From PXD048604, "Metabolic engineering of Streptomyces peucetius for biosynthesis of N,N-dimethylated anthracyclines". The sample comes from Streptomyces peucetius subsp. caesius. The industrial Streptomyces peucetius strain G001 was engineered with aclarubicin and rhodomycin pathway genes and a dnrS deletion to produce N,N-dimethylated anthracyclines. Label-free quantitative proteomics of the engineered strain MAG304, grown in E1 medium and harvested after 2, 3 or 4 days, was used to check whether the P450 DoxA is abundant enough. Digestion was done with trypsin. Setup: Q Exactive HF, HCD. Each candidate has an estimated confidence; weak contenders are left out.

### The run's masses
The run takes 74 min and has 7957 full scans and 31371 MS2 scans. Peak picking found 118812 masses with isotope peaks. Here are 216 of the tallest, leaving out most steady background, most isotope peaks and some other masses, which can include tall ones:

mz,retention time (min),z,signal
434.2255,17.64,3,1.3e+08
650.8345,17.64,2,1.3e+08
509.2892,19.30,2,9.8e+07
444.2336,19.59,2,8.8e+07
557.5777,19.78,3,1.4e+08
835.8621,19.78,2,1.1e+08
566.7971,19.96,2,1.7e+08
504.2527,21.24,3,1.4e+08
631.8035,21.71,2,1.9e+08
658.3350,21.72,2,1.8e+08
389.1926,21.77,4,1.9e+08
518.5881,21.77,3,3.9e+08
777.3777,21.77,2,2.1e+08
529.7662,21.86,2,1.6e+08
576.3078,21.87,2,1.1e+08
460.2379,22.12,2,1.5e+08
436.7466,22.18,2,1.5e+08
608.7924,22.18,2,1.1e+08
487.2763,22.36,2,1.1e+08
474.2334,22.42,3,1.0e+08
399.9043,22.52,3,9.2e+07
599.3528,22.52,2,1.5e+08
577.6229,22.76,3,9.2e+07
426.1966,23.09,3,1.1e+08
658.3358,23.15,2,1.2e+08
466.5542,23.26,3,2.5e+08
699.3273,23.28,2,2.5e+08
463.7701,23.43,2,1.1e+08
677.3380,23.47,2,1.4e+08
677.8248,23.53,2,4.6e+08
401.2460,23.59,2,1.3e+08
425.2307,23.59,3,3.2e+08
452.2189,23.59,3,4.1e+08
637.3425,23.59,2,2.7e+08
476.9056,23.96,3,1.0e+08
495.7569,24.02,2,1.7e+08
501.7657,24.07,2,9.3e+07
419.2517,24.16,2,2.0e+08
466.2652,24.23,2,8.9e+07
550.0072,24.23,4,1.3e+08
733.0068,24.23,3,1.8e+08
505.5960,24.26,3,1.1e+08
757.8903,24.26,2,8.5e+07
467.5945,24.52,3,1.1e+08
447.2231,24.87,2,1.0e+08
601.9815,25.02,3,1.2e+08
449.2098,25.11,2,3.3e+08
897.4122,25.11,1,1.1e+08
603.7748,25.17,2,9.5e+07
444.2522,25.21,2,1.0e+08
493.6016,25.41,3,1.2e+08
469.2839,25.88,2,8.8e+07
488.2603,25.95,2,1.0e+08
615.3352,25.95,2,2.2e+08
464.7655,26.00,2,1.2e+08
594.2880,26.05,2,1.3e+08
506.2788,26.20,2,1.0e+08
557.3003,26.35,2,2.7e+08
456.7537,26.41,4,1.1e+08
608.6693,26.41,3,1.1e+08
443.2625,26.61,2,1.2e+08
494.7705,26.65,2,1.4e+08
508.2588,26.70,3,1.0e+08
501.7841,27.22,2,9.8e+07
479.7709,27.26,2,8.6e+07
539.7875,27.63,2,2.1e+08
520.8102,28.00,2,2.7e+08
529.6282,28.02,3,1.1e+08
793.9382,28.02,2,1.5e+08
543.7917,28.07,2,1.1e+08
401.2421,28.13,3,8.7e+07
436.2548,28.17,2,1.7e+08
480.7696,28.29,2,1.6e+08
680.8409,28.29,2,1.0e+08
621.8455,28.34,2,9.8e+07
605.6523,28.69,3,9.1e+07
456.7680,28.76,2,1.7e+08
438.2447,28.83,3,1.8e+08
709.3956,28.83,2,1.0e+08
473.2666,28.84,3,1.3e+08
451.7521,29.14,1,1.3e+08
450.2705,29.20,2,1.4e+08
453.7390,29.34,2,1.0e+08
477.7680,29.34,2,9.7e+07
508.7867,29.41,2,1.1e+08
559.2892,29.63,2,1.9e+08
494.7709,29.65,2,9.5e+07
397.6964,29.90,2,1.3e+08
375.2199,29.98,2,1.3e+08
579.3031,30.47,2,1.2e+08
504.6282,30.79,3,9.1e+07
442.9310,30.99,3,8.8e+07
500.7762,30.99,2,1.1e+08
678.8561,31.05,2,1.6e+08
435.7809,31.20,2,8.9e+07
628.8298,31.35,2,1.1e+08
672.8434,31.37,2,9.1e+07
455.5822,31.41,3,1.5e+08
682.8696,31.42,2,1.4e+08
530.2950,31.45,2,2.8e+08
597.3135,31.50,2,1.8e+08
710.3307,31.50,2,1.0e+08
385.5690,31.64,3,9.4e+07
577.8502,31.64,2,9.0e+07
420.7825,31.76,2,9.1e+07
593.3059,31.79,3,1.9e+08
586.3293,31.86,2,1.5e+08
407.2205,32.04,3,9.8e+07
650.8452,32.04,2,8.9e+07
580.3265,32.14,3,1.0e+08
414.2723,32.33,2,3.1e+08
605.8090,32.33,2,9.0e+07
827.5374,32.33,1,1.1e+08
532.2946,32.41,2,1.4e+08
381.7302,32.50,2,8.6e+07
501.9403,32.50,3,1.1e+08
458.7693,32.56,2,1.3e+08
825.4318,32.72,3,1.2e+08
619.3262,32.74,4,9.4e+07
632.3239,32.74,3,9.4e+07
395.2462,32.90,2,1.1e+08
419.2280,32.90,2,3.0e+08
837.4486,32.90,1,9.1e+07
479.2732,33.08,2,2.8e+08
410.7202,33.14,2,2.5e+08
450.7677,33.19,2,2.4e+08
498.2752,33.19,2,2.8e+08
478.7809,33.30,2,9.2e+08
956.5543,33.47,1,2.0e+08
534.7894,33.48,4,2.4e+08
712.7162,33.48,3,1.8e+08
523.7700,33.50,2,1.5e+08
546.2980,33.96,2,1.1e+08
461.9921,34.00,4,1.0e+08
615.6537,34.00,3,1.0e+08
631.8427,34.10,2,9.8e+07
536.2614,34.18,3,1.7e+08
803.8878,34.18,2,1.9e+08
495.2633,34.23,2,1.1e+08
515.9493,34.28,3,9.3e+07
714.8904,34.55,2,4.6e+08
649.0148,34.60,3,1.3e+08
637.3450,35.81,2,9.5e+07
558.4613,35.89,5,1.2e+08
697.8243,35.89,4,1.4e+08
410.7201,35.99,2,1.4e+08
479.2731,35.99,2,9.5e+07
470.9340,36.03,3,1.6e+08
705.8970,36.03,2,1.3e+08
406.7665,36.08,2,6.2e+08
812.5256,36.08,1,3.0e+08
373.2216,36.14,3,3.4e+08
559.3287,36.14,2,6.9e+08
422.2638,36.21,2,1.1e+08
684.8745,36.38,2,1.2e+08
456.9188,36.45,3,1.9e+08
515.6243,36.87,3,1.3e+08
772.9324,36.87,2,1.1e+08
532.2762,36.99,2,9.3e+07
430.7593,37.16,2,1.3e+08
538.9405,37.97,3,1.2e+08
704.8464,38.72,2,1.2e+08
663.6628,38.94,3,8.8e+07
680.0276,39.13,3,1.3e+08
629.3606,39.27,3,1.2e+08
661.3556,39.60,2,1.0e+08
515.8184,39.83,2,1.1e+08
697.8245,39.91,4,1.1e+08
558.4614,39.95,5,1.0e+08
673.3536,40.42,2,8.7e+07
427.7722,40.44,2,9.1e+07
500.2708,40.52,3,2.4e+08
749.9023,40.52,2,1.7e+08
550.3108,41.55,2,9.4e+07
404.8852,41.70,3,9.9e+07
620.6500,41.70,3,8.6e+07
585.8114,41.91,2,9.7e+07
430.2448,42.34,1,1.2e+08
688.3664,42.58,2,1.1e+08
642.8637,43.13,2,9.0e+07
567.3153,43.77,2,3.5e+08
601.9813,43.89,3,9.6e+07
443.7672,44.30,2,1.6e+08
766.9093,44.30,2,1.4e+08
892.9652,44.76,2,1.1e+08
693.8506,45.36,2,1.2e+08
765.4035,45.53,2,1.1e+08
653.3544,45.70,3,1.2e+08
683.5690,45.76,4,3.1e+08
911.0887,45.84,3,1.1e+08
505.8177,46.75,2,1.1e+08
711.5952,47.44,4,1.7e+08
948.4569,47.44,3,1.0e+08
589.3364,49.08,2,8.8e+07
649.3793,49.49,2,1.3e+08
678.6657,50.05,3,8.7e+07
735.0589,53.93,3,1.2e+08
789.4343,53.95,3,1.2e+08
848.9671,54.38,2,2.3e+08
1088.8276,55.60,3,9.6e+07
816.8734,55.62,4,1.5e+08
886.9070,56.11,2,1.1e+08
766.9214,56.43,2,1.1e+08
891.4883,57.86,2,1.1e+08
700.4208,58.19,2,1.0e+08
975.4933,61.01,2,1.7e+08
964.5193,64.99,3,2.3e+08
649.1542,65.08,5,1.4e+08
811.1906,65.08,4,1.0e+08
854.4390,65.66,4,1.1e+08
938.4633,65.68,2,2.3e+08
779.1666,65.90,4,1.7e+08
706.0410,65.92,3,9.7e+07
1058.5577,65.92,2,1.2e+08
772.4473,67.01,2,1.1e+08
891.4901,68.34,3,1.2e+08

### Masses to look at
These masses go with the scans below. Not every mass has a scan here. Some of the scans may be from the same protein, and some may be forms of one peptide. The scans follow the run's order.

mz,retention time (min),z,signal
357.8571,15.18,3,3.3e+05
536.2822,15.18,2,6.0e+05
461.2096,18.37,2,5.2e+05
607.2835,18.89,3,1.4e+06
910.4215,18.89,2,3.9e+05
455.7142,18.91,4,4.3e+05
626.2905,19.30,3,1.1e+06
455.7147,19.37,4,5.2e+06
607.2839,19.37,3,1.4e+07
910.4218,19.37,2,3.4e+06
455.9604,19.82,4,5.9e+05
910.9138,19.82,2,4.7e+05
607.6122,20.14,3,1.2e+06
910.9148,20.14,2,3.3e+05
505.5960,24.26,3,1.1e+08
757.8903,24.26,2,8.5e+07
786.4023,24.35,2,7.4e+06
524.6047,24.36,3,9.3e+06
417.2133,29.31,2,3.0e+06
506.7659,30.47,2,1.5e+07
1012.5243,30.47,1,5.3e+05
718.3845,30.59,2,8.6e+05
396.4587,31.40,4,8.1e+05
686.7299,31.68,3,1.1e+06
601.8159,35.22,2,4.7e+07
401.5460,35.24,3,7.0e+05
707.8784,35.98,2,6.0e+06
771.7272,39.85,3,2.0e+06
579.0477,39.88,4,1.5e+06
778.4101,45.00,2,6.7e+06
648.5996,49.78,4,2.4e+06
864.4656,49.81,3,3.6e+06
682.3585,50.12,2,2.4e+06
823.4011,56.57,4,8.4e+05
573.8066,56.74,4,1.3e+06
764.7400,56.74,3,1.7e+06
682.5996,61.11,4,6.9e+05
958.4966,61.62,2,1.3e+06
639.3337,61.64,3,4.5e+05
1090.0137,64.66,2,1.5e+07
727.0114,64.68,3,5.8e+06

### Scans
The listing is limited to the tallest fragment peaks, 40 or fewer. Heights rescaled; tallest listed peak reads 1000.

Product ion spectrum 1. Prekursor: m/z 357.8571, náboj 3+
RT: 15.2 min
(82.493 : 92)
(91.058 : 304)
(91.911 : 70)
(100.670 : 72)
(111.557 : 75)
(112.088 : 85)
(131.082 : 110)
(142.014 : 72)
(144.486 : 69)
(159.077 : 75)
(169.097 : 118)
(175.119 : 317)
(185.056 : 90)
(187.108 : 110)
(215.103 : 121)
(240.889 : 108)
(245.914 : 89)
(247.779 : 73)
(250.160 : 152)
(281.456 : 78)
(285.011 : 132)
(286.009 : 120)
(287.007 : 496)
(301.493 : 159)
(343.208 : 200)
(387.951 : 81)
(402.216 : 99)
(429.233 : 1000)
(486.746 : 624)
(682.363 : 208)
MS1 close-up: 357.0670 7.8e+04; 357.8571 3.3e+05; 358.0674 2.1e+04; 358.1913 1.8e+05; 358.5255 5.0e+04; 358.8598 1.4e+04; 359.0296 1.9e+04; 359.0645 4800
Fragment annotation: imm. R-NH3 (112.088) | int(SA-CO) (131.082) | int(SA) (159.077) | int(PA) (169.097) | y1 (175.119) | a2 (187.108) | b2 (215.103) | y4^2+ (250.160) | y3 (343.208) | y8^2+ (429.233) | y9^2+ (486.746) | y6-NH3 (682.363)
Top candidate: VDSAAERPAR, probability 99%

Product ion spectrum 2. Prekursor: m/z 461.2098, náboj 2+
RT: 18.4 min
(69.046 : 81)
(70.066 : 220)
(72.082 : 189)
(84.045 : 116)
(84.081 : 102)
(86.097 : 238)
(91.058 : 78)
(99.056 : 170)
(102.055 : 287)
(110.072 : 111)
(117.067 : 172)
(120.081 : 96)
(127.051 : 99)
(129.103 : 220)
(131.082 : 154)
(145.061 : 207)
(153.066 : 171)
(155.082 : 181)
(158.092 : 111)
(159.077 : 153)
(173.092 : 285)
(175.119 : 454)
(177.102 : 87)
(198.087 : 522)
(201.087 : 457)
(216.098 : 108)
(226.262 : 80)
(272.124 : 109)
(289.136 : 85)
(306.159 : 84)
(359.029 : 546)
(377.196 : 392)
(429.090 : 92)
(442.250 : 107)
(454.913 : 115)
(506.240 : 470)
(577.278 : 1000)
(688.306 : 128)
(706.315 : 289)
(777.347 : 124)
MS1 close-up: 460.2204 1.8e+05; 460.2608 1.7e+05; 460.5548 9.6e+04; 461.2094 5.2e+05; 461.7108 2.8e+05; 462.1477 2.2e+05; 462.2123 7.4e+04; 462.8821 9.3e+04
Fragment annotation: imm. E-H2O (84.045) | imm. E (102.055) | a2 (117.067) | b2-H2O (127.051) | int(SA-CO) (131.082) | b2 (145.061) | y1-NH3 (158.092) | int(SA) (159.077) | int(AE-CO) (173.092) | y1 (175.119) | b3-H2O (198.087) | int(AE) (201.087) | b3 (216.098) | int(AEA) (272.124) | y2-NH3 (289.136) | y2 (306.159) | y3 (377.196) | y4 (506.240) | y5 (577.278) | y6-H2O (688.306) | y6 (706.315) | y7 (777.347)
Top candidate: GSAEAEAMR, probability 99%

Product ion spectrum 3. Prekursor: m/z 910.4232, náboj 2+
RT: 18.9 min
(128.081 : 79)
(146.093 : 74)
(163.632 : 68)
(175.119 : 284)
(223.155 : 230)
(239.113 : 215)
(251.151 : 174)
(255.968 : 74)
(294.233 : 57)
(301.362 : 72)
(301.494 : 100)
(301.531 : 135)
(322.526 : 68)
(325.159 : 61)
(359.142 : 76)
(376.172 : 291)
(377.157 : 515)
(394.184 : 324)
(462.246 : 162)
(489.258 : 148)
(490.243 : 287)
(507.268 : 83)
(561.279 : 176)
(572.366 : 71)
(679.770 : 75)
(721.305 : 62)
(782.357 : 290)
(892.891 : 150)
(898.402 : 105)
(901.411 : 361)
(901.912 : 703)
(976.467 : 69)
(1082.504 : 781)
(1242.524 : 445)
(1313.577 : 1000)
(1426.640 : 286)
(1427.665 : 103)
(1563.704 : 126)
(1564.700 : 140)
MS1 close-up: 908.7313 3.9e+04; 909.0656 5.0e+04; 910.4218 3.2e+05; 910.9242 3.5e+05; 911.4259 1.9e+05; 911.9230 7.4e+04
Fragment annotation: y1 (175.119) | int(HI-CO) (223.155) | b2-H2O (239.113) | int(HI) (251.151) | b3-H2O (376.172) | b3-NH3 (377.157) | b3 (394.184) | b4-H2O (489.258) | b4-NH3 (490.243) | b4 (507.268) | b5-NH3 (561.279) | b6-NH3 (721.305) | y13^2+ (782.357) | p-H2O^2+ (901.411) | p-NH3^2+ (901.912) | y9 (1082.504) | y10 (1242.524) | y11 (1313.577) | y12 (1426.640) | y13 (1563.704) | y13 M+1 (1564.700)
Top candidate: QQHIAC[+57.0215]PSC[+57.0215]GTYNKR, probability 90%
Protein: Large ribosomal subunit protein bL32 (rpmF, A0ABY6ICC6)

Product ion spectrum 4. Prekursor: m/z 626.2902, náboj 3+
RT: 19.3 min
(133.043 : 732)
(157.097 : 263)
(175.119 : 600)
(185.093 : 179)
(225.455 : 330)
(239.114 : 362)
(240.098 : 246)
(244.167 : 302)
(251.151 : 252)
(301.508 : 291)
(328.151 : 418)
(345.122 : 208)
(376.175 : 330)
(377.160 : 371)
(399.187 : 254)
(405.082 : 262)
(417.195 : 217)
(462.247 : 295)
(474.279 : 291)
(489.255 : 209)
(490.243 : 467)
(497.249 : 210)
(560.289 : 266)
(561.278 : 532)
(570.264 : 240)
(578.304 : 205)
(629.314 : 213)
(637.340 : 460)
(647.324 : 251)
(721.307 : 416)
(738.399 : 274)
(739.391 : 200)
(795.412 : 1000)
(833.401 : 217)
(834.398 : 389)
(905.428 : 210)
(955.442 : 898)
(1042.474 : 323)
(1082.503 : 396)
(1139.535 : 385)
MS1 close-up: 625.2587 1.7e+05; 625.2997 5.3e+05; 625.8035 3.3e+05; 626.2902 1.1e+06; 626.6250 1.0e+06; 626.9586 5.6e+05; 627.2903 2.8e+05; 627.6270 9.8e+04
Fragment annotation: imm. C(cam) (133.043) | int(PS-CO) (157.097) | y1 (175.119) | int(PS) (185.093) | b2-H2O (239.114) | b2-NH3 (240.098) | int(HI) (251.151) | int(C[+57.0215]PS) (345.122) | b3-H2O (376.175) | b3-NH3 (377.160) | y3 (474.279) | b4-H2O (489.255) | b4-NH3 (490.243) | b5-NH3 (561.278) | y9^2+ (570.264) | b5 (578.304) | y4 (637.340) | b6-NH3 (721.307) | y6 (795.412) | y7 (955.442) | y8 (1042.474) | y9 (1139.535)
Top candidate: QQHIAC[+57.0215]PSC[+57.0215]GTYNK[+57.0215]R, probability 75% / something unlisted, probability 25%
Protein: Large ribosomal subunit protein bL32 (rpmF, A0ABY6ICC6), if the peptide is right

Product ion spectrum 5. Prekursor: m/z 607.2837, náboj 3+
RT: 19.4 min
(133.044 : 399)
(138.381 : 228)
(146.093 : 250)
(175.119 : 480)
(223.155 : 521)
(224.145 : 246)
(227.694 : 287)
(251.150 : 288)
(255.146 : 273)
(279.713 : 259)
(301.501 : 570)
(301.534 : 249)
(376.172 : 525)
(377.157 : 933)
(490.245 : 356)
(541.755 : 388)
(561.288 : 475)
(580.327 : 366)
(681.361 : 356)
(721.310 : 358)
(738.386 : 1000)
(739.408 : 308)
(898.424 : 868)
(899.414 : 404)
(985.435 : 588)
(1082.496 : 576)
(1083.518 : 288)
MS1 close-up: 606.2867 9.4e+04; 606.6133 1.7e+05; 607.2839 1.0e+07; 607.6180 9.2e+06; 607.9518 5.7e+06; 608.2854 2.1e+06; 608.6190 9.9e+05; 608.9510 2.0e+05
Fragment annotation: imm. C(cam) (133.044) | y1 (175.119) | int(HI-CO) (223.155) | int(HI) (251.150) | b3-H2O (376.172) | b3-NH3 (377.157) | b4-NH3 (490.245) | y9^2+ (541.755) | b5-NH3 (561.288) | y4 (580.327) | y5 (681.361) | b6-NH3 (721.310) | y6 (738.386) | y7 (898.424) | y8 (985.435) | y9 (1082.496)
Top candidate: QQHIAC[+57.0215]PSC[+57.0215]GTYNKR, probability 99%
Protein: Large ribosomal subunit protein bL32 (rpmF, A0ABY6ICC6)

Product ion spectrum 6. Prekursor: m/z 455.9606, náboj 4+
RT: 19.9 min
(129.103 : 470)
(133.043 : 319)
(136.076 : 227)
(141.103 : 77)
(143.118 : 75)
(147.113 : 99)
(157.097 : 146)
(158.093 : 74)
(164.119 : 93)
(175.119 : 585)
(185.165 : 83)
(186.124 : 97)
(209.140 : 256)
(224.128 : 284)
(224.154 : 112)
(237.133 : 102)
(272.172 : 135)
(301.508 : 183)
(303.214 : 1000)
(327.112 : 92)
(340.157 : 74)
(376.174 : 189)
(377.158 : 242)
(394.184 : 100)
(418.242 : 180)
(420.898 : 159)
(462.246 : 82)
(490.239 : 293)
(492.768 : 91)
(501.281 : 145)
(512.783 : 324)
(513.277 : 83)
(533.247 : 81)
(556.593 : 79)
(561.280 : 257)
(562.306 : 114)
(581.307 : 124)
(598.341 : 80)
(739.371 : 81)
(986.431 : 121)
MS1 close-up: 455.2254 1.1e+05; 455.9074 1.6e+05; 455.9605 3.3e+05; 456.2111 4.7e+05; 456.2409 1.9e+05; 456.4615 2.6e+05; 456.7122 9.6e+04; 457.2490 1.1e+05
Against scan 5, this peptide measures about 0.98 Da heavier. Shared peaks include scan 5's y1. Shifted by that mass: scan 5's y4 to 581.307, y6 to 739.371, y8 to 986.431.
Fragment annotation: imm. C(cam) (133.043) | imm. Y (136.076) | y1-NH3 (158.093) | y1 (175.119) | y2 (303.214) | b3-H2O (376.174) | b3-NH3 (377.158) | b3 (394.184) | y3 (418.242) | b4-NH3 (490.239) | y9-H2O^2+ (533.247) | b5-NH3 (561.280) | y4 (581.307) | y6 (739.371) | y8 (986.431)
Top candidate: QQHIAC[+57.0215]PSC[+57.0215]GTYN[+0.9840]KR, probability 99%
Protein: Large ribosomal subunit protein bL32 (rpmF, A0ABY6ICC6)

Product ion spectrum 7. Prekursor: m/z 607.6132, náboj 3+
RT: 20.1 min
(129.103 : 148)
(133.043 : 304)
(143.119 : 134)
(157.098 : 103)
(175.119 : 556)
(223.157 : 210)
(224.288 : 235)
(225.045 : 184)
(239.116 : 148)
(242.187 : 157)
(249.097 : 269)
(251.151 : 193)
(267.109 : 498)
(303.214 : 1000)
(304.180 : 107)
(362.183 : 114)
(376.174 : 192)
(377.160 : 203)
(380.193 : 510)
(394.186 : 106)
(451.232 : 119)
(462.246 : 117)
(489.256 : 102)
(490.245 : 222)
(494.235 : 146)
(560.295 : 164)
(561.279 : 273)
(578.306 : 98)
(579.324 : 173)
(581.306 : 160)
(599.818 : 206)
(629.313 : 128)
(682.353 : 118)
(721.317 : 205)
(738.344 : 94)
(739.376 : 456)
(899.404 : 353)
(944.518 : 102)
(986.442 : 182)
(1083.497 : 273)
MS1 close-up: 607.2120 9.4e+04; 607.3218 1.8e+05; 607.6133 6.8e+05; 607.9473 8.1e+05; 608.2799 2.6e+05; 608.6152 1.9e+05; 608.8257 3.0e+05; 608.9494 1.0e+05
Same neutral mass as scan 6, in a different charge state and at about the same time. Recurring here: scan 6's b3, y1, y2, y4, y6 and y8.
Fragment annotation: imm. C(cam) (133.043) | y1 (175.119) | int(HI-CO) (223.157) | b2-H2O (239.116) | int(HI) (251.151) | y2 (303.214) | b3-H2O (376.174) | b3-NH3 (377.160) | b3 (394.186) | b4-H2O (489.256) | b4-NH3 (490.245) | b5-H2O (560.295) | b5-NH3 (561.279) | b5 (578.306) | y4 (581.306) | y5 (682.353) | b6-NH3 (721.317) | b6 (738.344) | y6 (739.376) | y7 (899.404) | y8 (986.442) | y9 (1083.497)
Top candidate: QQHIAC[+57.0215]PSC[+57.0215]GTYN[+0.9840]KR, probability 99%
Protein: Large ribosomal subunit protein bL32 (rpmF, A0ABY6ICC6)

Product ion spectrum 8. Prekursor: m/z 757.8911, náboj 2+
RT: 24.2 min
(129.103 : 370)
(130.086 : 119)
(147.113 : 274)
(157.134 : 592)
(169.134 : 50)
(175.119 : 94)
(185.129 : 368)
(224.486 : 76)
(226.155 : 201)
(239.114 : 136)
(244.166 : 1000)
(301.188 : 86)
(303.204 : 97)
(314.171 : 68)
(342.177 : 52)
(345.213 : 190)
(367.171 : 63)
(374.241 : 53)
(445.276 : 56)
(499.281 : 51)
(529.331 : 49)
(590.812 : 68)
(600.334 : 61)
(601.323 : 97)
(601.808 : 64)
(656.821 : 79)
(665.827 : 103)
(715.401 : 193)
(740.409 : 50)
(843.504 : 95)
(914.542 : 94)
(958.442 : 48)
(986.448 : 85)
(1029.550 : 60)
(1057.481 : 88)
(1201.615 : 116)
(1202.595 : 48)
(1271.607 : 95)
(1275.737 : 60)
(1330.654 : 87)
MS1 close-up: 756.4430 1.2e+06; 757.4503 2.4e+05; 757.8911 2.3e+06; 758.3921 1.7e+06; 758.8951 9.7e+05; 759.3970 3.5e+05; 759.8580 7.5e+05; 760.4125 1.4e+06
Fragment annotation: y1-H2O (129.103) | y1-NH3 (130.086) | y1 (147.113) | a2 (157.134) | b2 (185.129) | y2-H2O (226.155) | y2 (244.166) | b3 (314.171) | y3 (345.213) | y5 (529.331) | y13-H2O^2+ (656.821) | y13^2+ (665.827) | y7 (715.401) | y8 (843.504) | y9 (914.542) | a10 (958.442) | b10 (986.448) | y10 (1029.550) | b11 (1057.481) | y12 (1201.615) | b13 (1271.607) | y13 (1330.654)
Top candidate: ALEGDDAKGEAITPK, probability 99%
Protein: Small ribosomal subunit protein bS16 (rpsP, A0ABY6ICD4)

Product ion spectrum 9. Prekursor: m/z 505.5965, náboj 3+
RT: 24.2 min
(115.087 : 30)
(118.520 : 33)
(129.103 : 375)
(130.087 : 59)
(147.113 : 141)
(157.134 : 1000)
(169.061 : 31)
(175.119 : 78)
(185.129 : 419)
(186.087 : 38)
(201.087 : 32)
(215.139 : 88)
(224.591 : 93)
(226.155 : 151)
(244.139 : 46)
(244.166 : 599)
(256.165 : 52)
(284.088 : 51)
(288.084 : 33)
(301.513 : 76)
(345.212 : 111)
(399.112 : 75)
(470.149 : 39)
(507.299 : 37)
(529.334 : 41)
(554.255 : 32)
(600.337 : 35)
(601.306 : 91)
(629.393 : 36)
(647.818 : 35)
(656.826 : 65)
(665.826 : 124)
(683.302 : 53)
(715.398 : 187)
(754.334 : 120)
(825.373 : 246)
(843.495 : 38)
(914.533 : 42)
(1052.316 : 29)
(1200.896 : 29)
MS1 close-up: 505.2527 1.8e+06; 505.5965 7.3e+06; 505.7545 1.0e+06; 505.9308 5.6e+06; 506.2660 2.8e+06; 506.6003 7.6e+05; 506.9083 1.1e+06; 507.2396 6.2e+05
The same neutral mass as scan 8, at another charge and at about the same time. Recurring here: scan 8's y1, y2, y3, y5, y7, y8, y9 and y13^2+.
Fragment annotation: y1-H2O (129.103) | y1-NH3 (130.087) | y1 (147.113) | a2 (157.134) | b2 (185.129) | int(EA) (201.087) | int(IT) (215.139) | y2-H2O (226.155) | y2 (244.166) | y5-H2O^2+ (256.165) | int(GDD) (288.084) | y3 (345.212) | y5 (529.334) | y12^2+ (601.306) | y13-H2O^2+ (656.826) | y13^2+ (665.826) | y7 (715.398) | y8 (843.495) | y9 (914.533)
Top candidate: ALEGDDAKGEAITPK, probability 99%
Protein: Small ribosomal subunit protein bS16 (rpsP, A0ABY6ICD4)

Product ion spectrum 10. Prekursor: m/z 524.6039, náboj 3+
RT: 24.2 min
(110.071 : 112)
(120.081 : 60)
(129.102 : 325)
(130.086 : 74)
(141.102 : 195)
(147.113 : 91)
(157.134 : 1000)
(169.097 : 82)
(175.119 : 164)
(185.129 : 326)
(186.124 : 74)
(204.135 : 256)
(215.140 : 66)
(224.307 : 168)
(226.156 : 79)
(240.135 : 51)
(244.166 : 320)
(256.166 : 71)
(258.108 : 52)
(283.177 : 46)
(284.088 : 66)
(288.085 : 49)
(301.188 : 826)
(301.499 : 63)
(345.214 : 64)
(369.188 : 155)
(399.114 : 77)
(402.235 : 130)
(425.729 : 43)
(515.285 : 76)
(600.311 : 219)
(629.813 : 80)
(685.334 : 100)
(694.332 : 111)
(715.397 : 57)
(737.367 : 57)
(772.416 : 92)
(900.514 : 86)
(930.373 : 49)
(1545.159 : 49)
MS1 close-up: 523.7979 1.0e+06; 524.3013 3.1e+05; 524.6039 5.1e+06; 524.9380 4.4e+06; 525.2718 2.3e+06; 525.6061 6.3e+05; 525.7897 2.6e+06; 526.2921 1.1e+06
Fragment annotation: y1-H2O (129.102) | y1-NH3 (130.086) | y1 (147.113) | a2 (157.134) | b2 (185.129) | int(KG) (186.124) | int(IT) (215.140) | y2-H2O (226.156) | y2 (244.166) | y5-H2O^2+ (256.166) | int(E[+57.0215]A) (258.108) | int(GDD) (288.085) | y3 (345.214) | y12^2+ (629.813) | y13-H2O^2+ (685.334) | y13^2+ (694.332) | y6 (715.397) | y7 (772.416) | y8 (900.514)
Top candidate: ALEGDDAKGE[+57.0215]AITPK, probability 35% / ALEGDDAK[+57.0215]GEAITPK, probability 20% / ALEGDDAKGEAITPK[+57.0215], probability 10% / something unlisted, probability 35%
Protein: Small ribosomal subunit protein bS16 (rpsP, A0ABY6ICD4), if the peptide is right

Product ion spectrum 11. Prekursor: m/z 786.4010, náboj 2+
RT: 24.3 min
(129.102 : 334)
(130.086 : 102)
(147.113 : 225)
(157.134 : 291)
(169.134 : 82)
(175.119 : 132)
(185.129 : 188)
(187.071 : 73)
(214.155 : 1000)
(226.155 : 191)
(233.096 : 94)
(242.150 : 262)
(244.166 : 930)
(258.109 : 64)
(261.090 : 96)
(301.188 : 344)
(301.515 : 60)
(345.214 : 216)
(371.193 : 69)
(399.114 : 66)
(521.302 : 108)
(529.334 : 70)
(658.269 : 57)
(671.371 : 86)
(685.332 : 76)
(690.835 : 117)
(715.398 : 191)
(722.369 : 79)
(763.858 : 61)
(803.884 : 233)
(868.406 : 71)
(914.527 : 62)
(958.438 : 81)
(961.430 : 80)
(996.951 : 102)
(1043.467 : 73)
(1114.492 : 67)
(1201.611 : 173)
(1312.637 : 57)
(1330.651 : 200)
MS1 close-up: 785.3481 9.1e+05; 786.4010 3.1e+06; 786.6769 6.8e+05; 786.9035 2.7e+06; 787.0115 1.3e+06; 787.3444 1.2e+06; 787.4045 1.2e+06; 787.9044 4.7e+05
Fragment annotation: none
Top candidate: no confident match

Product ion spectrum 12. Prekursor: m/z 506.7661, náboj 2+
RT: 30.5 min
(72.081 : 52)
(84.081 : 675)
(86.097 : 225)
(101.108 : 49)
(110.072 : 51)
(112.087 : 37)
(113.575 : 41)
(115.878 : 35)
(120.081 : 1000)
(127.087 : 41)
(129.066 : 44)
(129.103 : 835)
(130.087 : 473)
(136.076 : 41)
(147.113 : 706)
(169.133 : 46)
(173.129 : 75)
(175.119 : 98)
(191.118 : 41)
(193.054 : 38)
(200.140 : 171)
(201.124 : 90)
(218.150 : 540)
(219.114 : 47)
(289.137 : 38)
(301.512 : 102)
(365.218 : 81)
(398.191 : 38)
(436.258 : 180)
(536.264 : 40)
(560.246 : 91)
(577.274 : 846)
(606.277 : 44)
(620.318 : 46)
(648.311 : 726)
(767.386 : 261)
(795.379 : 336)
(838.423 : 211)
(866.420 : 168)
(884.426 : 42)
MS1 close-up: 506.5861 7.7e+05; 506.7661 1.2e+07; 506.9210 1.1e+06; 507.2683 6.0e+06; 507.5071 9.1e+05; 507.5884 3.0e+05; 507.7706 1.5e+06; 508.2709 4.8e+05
Fragment annotation: imm. K-NH3 (84.081) | imm. K (101.108) | imm. R-NH3 (112.087) | imm. F (120.081) | y1-H2O (129.103) | y1-NH3 (130.087) | y1 (147.113) | int(AF-CO) (191.118) | y2-H2O (200.140) | y2-NH3 (201.124) | y2 (218.150) | int(AF) (219.114) | b5^2+ (289.137) | y3 (365.218) | b7^2+ (398.191) | y4 (436.258) | b5-NH3 (560.246) | b5 (577.274) | a6 (620.318) | b6 (648.311) | a7 (767.386) | b7 (795.379) | a8 (838.423) | b8 (866.420)
Top candidate: RASFDAFAK, probability 99%
Protein: Small ribosomal subunit protein bS16 (rpsP, A0ABY6ICD4)

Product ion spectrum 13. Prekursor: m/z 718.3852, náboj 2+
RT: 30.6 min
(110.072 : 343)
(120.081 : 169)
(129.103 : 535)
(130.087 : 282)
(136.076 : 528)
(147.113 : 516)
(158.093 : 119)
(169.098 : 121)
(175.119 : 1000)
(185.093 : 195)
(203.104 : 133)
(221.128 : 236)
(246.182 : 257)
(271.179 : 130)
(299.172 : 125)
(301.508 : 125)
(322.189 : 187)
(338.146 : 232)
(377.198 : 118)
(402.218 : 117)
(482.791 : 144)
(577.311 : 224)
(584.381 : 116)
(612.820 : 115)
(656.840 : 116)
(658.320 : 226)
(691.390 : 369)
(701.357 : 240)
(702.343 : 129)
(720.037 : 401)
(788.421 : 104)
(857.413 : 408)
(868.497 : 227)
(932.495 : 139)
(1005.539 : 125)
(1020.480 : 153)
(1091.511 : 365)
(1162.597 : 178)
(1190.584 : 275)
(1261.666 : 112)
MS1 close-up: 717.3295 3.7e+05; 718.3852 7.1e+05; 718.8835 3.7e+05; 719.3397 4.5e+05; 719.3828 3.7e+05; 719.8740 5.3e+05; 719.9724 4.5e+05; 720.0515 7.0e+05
Fragment annotation: y1-H2O (129.103) | y1-NH3 (130.087) | imm. Y (136.076) | y1 (147.113) | y2 (246.182) | b6 (658.320) | b8 (857.413) | b9 (1020.480) | b10 (1091.511) | b11 (1190.584)
Top candidate: RSLGEDAQYAVVK, probability 99%

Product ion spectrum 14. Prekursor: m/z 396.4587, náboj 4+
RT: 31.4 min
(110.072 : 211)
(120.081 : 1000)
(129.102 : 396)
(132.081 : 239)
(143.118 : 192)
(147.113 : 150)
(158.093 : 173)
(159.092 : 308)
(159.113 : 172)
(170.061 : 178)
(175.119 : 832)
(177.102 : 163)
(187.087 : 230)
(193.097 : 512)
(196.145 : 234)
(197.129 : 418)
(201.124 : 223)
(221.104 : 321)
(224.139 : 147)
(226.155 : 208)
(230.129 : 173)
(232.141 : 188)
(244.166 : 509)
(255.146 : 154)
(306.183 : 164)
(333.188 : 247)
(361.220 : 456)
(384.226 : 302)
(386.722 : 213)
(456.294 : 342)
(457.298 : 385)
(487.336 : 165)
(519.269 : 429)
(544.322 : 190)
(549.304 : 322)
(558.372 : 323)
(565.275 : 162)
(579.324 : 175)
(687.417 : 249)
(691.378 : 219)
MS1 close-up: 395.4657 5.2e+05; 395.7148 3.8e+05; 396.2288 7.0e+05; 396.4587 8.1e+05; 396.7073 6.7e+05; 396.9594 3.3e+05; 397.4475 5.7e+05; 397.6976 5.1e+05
Fragment annotation: imm. H (110.072) | y1-NH3 (158.093) | imm. W (159.092) | y1 (175.119) | a2 (230.129) | y3 (361.220) | y10^2+ (549.304)
Top candidate: AWLDRHGVDTASVR, probability 60% / something unlisted, probability 40%
Protein: Carbohydrate kinase family protein (OGH68_09480, A0ABY6I3Y2), if the peptide is right

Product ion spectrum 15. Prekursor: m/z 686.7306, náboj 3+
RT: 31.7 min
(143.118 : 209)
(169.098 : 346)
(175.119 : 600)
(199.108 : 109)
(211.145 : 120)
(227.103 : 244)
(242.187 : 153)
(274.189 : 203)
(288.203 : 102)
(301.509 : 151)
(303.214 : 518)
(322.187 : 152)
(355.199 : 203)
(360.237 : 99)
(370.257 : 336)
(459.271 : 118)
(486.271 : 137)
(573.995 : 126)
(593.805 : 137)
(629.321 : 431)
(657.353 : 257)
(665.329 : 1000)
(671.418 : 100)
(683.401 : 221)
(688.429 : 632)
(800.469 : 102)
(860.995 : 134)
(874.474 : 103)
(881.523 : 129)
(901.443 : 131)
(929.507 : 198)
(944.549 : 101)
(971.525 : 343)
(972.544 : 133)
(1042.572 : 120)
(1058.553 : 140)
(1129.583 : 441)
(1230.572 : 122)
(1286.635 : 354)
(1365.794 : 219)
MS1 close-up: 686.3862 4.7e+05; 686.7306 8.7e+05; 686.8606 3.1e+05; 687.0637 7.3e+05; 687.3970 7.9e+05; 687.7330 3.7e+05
Fragment annotation: a2 (143.118) | y1 (175.119) | y2 (303.214) | int(PEK) (355.199) | y8^2+ (486.271) | y12^2+ (683.401) | y7 (874.474) | y17^2+ (944.549) | y8 (971.525) | y9 (1042.572) | y12 (1365.794)
Top candidate: GLPAPEKPLLAPAAK[+57.0215]EDKR, probability 20% / GLPAPEKPLLAPAAKEDK[+57.0215]R, probability 5% / something unlisted, probability 75%
Protein: Small ribosomal subunit protein bS16 (rpsP, A0ABY6ICD4), if the peptide is right

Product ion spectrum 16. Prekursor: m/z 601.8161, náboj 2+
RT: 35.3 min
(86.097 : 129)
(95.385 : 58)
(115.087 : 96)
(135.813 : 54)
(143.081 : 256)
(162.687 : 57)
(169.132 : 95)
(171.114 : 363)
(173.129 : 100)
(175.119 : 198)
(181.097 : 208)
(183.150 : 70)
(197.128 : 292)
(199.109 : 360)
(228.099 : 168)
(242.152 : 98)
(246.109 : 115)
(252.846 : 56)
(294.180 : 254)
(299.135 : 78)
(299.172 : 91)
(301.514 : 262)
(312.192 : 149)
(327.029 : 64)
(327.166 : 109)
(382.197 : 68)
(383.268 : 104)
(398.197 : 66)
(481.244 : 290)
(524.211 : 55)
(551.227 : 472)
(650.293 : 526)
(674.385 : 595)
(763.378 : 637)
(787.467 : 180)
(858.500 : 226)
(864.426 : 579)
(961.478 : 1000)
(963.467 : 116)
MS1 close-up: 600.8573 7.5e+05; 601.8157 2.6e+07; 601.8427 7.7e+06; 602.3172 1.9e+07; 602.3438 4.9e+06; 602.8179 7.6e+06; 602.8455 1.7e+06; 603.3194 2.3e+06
Fragment annotation: imm. L/I (86.097) | a2 (115.087) | b2 (143.081) | int(VP-CO) (169.132) | int(AV) (171.114) | y1 (175.119) | int(PT-H2O) (181.097) | int(VP) (197.128) | int(PT) (199.109) | b3 (242.152) | int(PTL-H2O) (294.180) | int(PTL) (312.192) | y6^2+ (382.197) | y8^2+ (481.244) | y4 (551.227) | y5 (650.293) | y6 (763.378) | y7 (864.426) | y8 (961.478)
Top candidate: AAVPTLVSC[+57.0215]ER, probability 99%
Protein: Large ribosomal subunit protein bL32 (rpmF, A0ABY6ICC6)

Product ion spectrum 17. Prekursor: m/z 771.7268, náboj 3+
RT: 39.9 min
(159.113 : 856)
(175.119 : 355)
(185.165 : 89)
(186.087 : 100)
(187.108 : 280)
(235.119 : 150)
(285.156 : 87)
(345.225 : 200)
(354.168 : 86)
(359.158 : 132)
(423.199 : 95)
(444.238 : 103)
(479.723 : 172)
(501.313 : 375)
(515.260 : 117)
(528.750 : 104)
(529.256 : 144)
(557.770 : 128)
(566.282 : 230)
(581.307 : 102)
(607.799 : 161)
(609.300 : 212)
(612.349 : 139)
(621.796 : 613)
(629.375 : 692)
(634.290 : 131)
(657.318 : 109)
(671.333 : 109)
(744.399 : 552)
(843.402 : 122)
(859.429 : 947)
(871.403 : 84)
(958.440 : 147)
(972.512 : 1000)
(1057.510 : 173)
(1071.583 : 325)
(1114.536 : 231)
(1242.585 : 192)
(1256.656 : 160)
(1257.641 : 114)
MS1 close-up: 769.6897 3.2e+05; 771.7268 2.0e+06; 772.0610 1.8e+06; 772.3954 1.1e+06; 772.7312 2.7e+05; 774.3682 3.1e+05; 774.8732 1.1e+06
Fragment annotation: a2 (159.113) | y1 (175.119) | int(GQ) (186.087) | b2 (187.108) | int(HP) (235.119) | int(VGQ) (285.156) | y3 (345.225) | b4 (359.158) | int(DGIH) (423.199) | b9^2+ (479.723) | y5 (501.313) | b10^2+ (529.256) | b11^2+ (557.770) | a6 (581.307) | b6 (609.300) | y6-NH3 (612.349) | b12^2+ (621.796) | y6 (629.375) | b13^2+ (671.333) | y7 (744.399) | b8 (843.402) | y8 (859.429) | b9 (958.440) | y9 (972.512) | b10 (1057.510) | y10 (1071.583) | b11 (1114.536) | b12 (1242.585) | y12 (1256.656)
Top candidate: SVDGIHPHDVGQVLDDQGVAVR, probability 99%

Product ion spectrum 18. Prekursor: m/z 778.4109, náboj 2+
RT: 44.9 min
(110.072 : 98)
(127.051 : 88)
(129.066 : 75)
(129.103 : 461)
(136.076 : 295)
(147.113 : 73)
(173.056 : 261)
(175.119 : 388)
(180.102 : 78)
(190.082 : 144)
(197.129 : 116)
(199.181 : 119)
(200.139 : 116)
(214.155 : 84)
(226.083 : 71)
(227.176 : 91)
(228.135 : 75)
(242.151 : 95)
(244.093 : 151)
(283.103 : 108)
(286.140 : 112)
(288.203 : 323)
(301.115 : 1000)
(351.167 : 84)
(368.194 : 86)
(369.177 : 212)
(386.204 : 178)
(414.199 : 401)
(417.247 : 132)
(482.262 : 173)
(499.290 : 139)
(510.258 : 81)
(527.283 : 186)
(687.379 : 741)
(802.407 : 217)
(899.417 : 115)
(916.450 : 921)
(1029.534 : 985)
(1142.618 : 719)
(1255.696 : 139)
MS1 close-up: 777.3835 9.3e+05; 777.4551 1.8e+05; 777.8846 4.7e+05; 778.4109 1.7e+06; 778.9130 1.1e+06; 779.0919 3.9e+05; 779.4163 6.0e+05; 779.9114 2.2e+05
Fragment annotation: b2 (173.056) | y1 (175.119) | int(IL-CO) (199.181) | int(IN-CO) (200.139) | int(QI-CO) (214.155) | int(IL) (227.176) | int(IN) (228.135) | int(QI) (242.151) | int(DQ) (244.093) | b3-H2O (283.103) | y2 (288.203) | b3 (301.115) | a4 (386.204) | b4 (414.199) | y3 (417.247) | y4-NH3 (499.290) | b5-NH3 (510.258) | b5 (527.283) | y6 (687.379) | y7 (802.407) | y8-NH3 (899.417) | y8 (916.450) | y9 (1029.534) | y10 (1142.618) | y11 (1255.696)
Top candidate: GDQILINDGNVELR, probability 99%

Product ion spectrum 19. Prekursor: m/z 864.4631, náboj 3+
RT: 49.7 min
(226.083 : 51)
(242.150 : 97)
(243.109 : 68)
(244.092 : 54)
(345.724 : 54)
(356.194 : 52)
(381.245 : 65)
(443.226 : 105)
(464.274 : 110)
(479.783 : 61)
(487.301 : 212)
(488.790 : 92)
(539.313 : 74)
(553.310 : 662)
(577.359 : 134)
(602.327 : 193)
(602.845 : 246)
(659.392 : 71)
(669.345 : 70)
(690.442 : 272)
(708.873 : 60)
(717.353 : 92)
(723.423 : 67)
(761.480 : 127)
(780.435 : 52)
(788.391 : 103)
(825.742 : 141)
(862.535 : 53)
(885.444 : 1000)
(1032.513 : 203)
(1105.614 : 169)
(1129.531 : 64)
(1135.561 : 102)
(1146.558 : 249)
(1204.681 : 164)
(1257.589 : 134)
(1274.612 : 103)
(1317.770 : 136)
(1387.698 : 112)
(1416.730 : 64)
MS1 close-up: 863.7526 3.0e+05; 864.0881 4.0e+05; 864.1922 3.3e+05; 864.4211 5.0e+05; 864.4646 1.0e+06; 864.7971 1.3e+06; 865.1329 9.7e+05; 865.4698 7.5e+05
Fragment annotation: int(NE-H2O) (226.083) | int(LQ) (242.150) | int(QN) (243.109) | int(NE) (244.092) | b6^2+ (345.724) | int(LQN) (356.194) | b7^2+ (381.245) | y8^2+ (443.226) | b4 (464.274) | b9-H2O^2+ (479.783) | y4 (487.301) | b9^2+ (488.790) | b10^2+ (553.310) | b5 (577.359) | y5 (602.327) | b11^2+ (602.845) | b12^2+ (659.392) | b6 (690.442) | y6 (717.353) | b13^2+ (723.423) | b7 (761.480) | b14^2+ (780.435) | y7 (788.391) | b8 (862.535) | y8 (885.444) | y9 (1032.513) | b10 (1105.614) | y10-NH3 (1129.531) | y10 (1146.558) | b11 (1204.681) | y11-NH3 (1257.589) | y11 (1274.612) | b12 (1317.770) | y12 (1387.698)
Top candidate: RVAHLIATNEVLQNFPADDLQAR, probability 99%

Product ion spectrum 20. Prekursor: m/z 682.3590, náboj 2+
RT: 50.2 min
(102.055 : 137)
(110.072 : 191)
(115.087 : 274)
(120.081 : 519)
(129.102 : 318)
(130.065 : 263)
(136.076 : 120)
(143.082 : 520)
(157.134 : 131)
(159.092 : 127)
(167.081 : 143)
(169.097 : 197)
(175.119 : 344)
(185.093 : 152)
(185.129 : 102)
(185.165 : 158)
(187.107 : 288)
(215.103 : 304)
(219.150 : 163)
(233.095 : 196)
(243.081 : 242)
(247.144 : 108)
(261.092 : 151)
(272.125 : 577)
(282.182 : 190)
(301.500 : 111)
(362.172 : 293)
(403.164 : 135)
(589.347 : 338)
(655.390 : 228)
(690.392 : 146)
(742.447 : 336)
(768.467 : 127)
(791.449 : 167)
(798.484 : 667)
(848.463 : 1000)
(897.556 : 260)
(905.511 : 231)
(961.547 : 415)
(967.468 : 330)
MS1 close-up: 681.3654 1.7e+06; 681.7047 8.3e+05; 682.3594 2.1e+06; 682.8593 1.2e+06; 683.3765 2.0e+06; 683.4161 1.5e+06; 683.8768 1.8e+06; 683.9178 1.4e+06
Fragment annotation: imm. E (102.055) | a2 (115.087) | imm. F (120.081) | b2 (143.082) | y1 (175.119) | int(EM-CO) (233.095) | int(EM-H2O) (243.081) | int(EM) (261.092) | b3 (272.125) | b4 (403.164) | y5 (589.347) | y6 (690.392) | y7 (791.449) | y8 (848.463) | y9 (961.547)
Top candidate: AAEMLGTTPGFLR, probability 99%
Protein: Helix-turn-helix domain-containing protein (OGH68_19290, A0ABY6I977)

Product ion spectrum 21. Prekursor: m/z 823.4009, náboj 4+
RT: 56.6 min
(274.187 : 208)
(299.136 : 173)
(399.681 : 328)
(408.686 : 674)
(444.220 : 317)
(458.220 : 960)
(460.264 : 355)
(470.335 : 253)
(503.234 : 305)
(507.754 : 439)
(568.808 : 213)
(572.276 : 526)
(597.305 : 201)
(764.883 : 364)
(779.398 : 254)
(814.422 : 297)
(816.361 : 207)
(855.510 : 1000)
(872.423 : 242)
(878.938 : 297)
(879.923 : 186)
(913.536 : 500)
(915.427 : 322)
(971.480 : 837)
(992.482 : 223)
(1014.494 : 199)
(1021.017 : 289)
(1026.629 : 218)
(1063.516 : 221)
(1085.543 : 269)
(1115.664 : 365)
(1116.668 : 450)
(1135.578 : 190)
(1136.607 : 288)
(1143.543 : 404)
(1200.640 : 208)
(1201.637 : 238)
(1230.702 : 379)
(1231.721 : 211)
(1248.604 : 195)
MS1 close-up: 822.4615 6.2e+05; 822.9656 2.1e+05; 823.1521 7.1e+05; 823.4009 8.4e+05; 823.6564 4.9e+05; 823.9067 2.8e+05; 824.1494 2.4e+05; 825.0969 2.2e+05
Fragment annotation: none
Top candidate: not identified

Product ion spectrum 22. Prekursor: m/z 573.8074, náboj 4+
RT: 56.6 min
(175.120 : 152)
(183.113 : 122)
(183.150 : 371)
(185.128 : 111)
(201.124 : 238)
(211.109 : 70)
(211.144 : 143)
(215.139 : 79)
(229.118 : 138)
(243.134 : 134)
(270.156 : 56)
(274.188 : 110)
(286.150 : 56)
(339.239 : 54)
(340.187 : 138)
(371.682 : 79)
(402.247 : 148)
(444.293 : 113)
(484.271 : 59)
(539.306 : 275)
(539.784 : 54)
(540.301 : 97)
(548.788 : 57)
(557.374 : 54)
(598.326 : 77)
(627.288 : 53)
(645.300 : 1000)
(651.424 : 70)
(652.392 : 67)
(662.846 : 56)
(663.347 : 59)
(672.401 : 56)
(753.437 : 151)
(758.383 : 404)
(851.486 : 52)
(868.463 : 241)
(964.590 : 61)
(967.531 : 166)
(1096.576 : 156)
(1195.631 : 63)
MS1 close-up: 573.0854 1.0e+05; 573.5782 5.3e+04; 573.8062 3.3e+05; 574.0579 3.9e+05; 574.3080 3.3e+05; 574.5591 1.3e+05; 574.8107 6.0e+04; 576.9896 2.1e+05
Fragment annotation: y1 (175.120) | int(IP-CO) (183.150) | int(DI-CO) (201.124) | int(IP) (211.144) | int(TL) (215.139) | int(DI) (229.118) | int(IE) (243.134) | y4^2+ (270.156) | y2 (274.188) | b2 (286.150) | int(PIE) (340.187) | y3 (402.247) | y8^2+ (484.271) | y4 (539.306) | y9-H2O^2+ (539.784) | y9^2+ (548.788) | y10^2+ (598.326) | b5-H2O (627.288) | b5 (645.300) | y5 (652.392) | y11^2+ (662.846) | b11^2+ (663.347) | y6 (753.437) | b6 (758.383) | y7 (868.463) | y8 (967.531) | y9 (1096.576)
Top candidate: ERFPDIPIEVEVDTLHQVR, probability 99%

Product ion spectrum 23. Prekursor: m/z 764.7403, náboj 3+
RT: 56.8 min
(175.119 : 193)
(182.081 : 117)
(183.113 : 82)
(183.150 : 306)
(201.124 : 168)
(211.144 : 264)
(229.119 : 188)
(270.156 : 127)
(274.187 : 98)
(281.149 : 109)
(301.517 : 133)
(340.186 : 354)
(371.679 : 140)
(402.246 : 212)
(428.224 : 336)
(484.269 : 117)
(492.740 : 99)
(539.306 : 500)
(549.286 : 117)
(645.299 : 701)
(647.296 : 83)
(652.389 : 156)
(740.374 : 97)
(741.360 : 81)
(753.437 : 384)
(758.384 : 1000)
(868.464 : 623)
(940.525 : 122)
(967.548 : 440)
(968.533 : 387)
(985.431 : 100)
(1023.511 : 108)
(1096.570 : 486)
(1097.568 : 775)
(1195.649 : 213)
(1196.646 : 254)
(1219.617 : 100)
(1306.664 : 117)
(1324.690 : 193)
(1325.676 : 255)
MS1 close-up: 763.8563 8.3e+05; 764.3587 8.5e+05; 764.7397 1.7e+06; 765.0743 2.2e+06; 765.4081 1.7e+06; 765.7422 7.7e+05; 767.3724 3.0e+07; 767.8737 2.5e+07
The same neutral mass as scan 22, in a different charge state and at about the same time. Recurring here: that scan's y3, y4, y4^2+, y5, y6, y7, y8^2+ and y9.
Fragment annotation: y1 (175.119) | int(IP-CO) (183.150) | int(DI-CO) (201.124) | int(IP) (211.144) | int(DI) (229.119) | y4^2+ (270.156) | y2 (274.187) | int(PIE) (340.186) | y3 (402.246) | b7^2+ (428.224) | y8^2+ (484.269) | y4 (539.306) | b9^2+ (549.286) | b5 (645.299) | y5 (652.389) | b6-H2O (740.374) | b6-NH3 (741.360) | y6 (753.437) | b6 (758.384) | y7 (868.464) | y9 (1096.570) | b9 (1097.568) | y10 (1195.649) | b10 (1196.646) | y11-H2O (1306.664) | y11 (1324.690) | b11 (1325.676)
Top candidate: ERFPDIPIEVEVDTLHQVR, probability 99%

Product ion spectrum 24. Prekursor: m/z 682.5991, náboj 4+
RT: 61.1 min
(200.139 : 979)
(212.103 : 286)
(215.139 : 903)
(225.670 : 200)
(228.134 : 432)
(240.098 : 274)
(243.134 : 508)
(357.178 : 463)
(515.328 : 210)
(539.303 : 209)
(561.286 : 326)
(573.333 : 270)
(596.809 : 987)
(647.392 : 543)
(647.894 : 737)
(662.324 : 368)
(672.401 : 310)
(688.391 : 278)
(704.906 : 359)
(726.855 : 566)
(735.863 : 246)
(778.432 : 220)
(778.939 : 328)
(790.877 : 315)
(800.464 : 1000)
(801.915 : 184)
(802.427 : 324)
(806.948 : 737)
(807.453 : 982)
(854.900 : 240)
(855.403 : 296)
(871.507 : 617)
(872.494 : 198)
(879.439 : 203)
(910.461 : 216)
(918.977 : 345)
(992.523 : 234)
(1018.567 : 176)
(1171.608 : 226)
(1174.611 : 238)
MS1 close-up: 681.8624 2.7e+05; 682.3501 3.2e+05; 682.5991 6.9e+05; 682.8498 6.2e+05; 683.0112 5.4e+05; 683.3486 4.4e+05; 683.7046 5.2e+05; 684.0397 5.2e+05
Fragment annotation: int(GAV) (228.134) | b11^2+ (561.286) | y5 (573.333) | b12^2+ (596.809) | b13^2+ (662.324) | y6 (672.401) | b14^2+ (726.855) | b15^2+ (790.877) | y8 (800.464) | b16^2+ (854.900) | b16^2+ M+1 (855.403) | y9 (871.507) | b9 (879.439) | b10 (992.523) | y10 (1018.567) | b12-H2O (1174.611)
Top candidate: SGIAADRAHLEAMEQQFAGAVQQAVK isolated at M+1, probability 90%

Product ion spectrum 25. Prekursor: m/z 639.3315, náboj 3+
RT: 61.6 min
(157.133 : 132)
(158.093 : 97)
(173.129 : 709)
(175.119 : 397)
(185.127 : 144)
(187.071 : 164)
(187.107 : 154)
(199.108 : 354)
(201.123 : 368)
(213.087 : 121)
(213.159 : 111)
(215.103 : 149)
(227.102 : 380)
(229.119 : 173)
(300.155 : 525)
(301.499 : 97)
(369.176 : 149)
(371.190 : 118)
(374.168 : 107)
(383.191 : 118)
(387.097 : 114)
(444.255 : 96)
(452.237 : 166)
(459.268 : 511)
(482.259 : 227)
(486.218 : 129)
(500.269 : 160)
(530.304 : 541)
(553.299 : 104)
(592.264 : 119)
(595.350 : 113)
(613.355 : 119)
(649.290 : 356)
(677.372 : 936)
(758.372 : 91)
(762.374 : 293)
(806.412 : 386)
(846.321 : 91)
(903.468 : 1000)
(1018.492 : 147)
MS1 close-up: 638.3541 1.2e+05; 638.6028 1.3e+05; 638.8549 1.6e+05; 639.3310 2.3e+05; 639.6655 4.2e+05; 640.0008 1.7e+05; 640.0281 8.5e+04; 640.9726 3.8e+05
Fragment annotation: int(AL-CO) (157.133) | y1-NH3 (158.093) | a2 (173.129) | y1 (175.119) | int(AL) (185.127) | int(DA) (187.071) | int(DV-CO) (187.107) | int(PE-CO) (199.108) | b2 (201.123) | int(DP) (213.087) | int(VI) (213.159) | int(DV) (215.103) | int(PE) (227.102) | int(ID) (229.119) | int(IDA) (300.155) | int(DALA) (371.190) | int(PEF) (374.168) | y8^2+ (452.237) | y4 (459.268) | b5-H2O (482.259) | b5 (500.269) | y5 (530.304) | b6-H2O (595.350) | b6 (613.355) | y6 (677.372) | y7 (806.412) | y8 (903.468) | y9 (1018.492)
Top candidate: TVIDALADVDPEFAGQVR, probability 99%

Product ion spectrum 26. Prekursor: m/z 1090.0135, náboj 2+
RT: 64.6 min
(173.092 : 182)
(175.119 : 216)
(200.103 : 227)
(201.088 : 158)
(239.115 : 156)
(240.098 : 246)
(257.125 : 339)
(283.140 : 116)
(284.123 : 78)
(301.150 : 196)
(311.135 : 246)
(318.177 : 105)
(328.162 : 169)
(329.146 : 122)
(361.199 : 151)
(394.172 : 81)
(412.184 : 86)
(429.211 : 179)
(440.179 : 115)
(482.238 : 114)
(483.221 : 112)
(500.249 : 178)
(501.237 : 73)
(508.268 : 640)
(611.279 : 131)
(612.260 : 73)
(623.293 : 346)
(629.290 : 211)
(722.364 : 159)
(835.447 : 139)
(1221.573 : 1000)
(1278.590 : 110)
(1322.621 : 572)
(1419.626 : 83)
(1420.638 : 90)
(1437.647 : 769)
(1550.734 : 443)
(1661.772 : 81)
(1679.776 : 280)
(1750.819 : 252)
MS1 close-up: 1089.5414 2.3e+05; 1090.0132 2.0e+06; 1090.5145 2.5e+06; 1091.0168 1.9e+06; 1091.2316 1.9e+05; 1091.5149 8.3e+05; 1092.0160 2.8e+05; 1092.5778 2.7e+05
Fragment annotation: b2 (173.092) | y1 (175.119) | int(AQ) (200.103) | int(AE) (201.088) | int(QQ) (257.125) | b3-H2O (283.140) | b3-NH3 (284.123) | b3 (301.150) | int(QAE-H2O) (311.135) | int(AQQ) (328.162) | int(QAE) (329.146) | y2 (361.199) | b4-NH3 (412.184) | b4 (429.211) | b5-H2O (482.238) | b5-NH3 (483.221) | b5 (500.249) | y3 (508.268) | b6-NH3 (612.260) | y4 (623.293) | b6 (629.290) | y5 (722.364) | y6 (835.447) | y9 (1221.573) | y10 (1322.621) | y11-H2O (1419.626) | y11-H2O M+1 (1420.638) | y11 (1437.647) | y12 (1550.734) | y13-H2O (1661.772) | y13 (1679.776) | y14 (1750.819)
Top candidate: TAQQAEIDTPC[+57.0215]ELVDFWR, probability 99%

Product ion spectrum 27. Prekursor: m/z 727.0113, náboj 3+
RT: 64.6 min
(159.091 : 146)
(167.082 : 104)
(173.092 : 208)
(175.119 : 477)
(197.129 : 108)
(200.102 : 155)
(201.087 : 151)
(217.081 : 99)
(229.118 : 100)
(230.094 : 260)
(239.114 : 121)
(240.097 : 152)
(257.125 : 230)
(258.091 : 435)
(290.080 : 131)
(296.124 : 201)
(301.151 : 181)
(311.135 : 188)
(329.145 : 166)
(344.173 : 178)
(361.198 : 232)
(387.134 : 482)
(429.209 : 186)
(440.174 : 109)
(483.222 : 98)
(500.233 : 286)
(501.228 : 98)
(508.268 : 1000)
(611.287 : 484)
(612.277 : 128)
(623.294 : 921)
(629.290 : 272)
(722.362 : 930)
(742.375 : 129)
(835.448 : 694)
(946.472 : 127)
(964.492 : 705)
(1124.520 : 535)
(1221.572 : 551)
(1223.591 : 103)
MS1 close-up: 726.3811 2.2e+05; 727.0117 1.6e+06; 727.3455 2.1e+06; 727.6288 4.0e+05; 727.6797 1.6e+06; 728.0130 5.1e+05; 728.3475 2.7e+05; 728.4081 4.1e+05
Same neutral mass as scan 26, at another charge and at about the same time. The peaks in common include that scan's b6, y1, y2, y3, y4, y5, y6 and y9.
Fragment annotation: imm. W (159.091) | b2 (173.092) | y1 (175.119) | int(AQ) (200.102) | int(AE) (201.087) | int(DT) (217.081) | int(ID) (229.118) | int(PC[+57.0215]-CO) (230.094) | int(QQ) (257.125) | int(PC[+57.0215]) (258.091) | int(C[+57.0215]E) (290.080) | b3 (301.151) | int(QAE-H2O) (311.135) | int(QAE) (329.145) | y2-NH3 (344.173) | y2 (361.198) | int(PC[+57.0215]E) (387.134) | b4 (429.209) | b5-NH3 (483.222) | y3 (508.268) | y9^2+ (611.287) | y4 (623.294) | b6 (629.290) | y5 (722.362) | b7 (742.375) | y6 (835.448) | y7-H2O (946.472) | y7 (964.492) | y8 (1124.520) | y9 (1221.572)
Top candidate: TAQQAEIDTPC[+57.0215]ELVDFWR, probability 99%

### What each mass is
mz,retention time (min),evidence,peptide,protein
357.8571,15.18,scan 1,VDSAAERPAR,-
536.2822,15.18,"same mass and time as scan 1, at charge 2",VDSAAERPAR,-
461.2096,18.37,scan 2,GSAEAEAMR,-
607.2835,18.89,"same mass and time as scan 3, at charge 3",QQHIAC[+57.0215]PSC[+57.0215]GTYNKR,rpmF
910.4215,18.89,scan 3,QQHIAC[+57.0215]PSC[+57.0215]GTYNKR,rpmF
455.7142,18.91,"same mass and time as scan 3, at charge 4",QQHIAC[+57.0215]PSC[+57.0215]GTYNKR,rpmF
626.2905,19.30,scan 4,QQHIAC[+57.0215]PSC[+57.0215]GTYNK[+57.0215]R (uncertain),"rpmF, if the peptide is right"
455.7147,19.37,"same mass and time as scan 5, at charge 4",QQHIAC[+57.0215]PSC[+57.0215]GTYNKR,rpmF
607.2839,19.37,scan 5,QQHIAC[+57.0215]PSC[+57.0215]GTYNKR,rpmF
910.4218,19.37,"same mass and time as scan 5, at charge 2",QQHIAC[+57.0215]PSC[+57.0215]GTYNKR,rpmF
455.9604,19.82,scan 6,QQHIAC[+57.0215]PSC[+57.0215]GTYN[+0.9840]KR,rpmF
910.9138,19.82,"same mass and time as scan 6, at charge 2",QQHIAC[+57.0215]PSC[+57.0215]GTYN[+0.9840]KR,rpmF
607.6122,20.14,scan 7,QQHIAC[+57.0215]PSC[+57.0215]GTYN[+0.9840]KR,rpmF
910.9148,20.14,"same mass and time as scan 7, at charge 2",QQHIAC[+57.0215]PSC[+57.0215]GTYN[+0.9840]KR,rpmF
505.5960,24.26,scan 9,ALEGDDAKGEAITPK,rpsP
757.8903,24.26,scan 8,ALEGDDAKGEAITPK,rpsP
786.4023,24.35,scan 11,unassigned,-
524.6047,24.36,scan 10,ALEGDDAKGE[+57.0215]AITPK (only a guess),"rpsP, if the peptide is right"
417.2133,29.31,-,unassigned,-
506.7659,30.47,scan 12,RASFDAFAK,rpsP
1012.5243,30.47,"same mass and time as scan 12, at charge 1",RASFDAFAK,rpsP
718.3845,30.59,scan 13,RSLGEDAQYAVVK,-
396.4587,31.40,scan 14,AWLDRHGVDTASVR (uncertain),"Carbohydrate kinase family protein (A0ABY6I3Y2), if the peptide is right"
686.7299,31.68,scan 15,GLPAPEKPLLAPAAK[+57.0215]EDKR (only a guess),"rpsP, if the peptide is right"
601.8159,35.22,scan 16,AAVPTLVSC[+57.0215]ER,rpmF
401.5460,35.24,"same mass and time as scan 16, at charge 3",AAVPTLVSC[+57.0215]ER,rpmF
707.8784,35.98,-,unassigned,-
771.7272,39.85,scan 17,SVDGIHPHDVGQVLDDQGVAVR,-
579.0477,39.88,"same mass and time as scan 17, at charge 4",SVDGIHPHDVGQVLDDQGVAVR,-
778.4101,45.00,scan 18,GDQILINDGNVELR,-
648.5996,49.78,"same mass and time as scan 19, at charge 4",RVAHLIATNEVLQNFPADDLQAR,-
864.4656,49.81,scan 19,RVAHLIATNEVLQNFPADDLQAR,-
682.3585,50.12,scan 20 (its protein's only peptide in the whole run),AAEMLGTTPGFLR,Helix-turn-helix domain-containing protein (A0ABY6I977) (rests on one peptide)
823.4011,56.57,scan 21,unassigned,-
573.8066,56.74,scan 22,ERFPDIPIEVEVDTLHQVR,-
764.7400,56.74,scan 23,ERFPDIPIEVEVDTLHQVR,-
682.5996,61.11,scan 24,SGIAADRAHLEAMEQQFAGAVQQAVK isolated at M+1,-
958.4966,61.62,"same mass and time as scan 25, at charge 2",TVIDALADVDPEFAGQVR,-
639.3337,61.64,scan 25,TVIDALADVDPEFAGQVR,-
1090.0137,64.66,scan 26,TAQQAEIDTPC[+57.0215]ELVDFWR,-
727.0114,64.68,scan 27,TAQQAEIDTPC[+57.0215]ELVDFWR,-

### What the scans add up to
- Scans 3, 5, 6, 7 and 16: 2 peptides of Large ribosomal subunit protein bL32 (rpmF, A0ABY6ICC6). These scans cover residues 22-32 and 38-52 of its 57 residues. Scan 4 may belong here too.
- Scans 8, 9 and 12: 2 peptides of Small ribosomal subunit protein bS16 (rpsP, A0ABY6ICD4). These scans cover residues 103-126 of its 149 residues. Scans 10 and 15 may belong here too.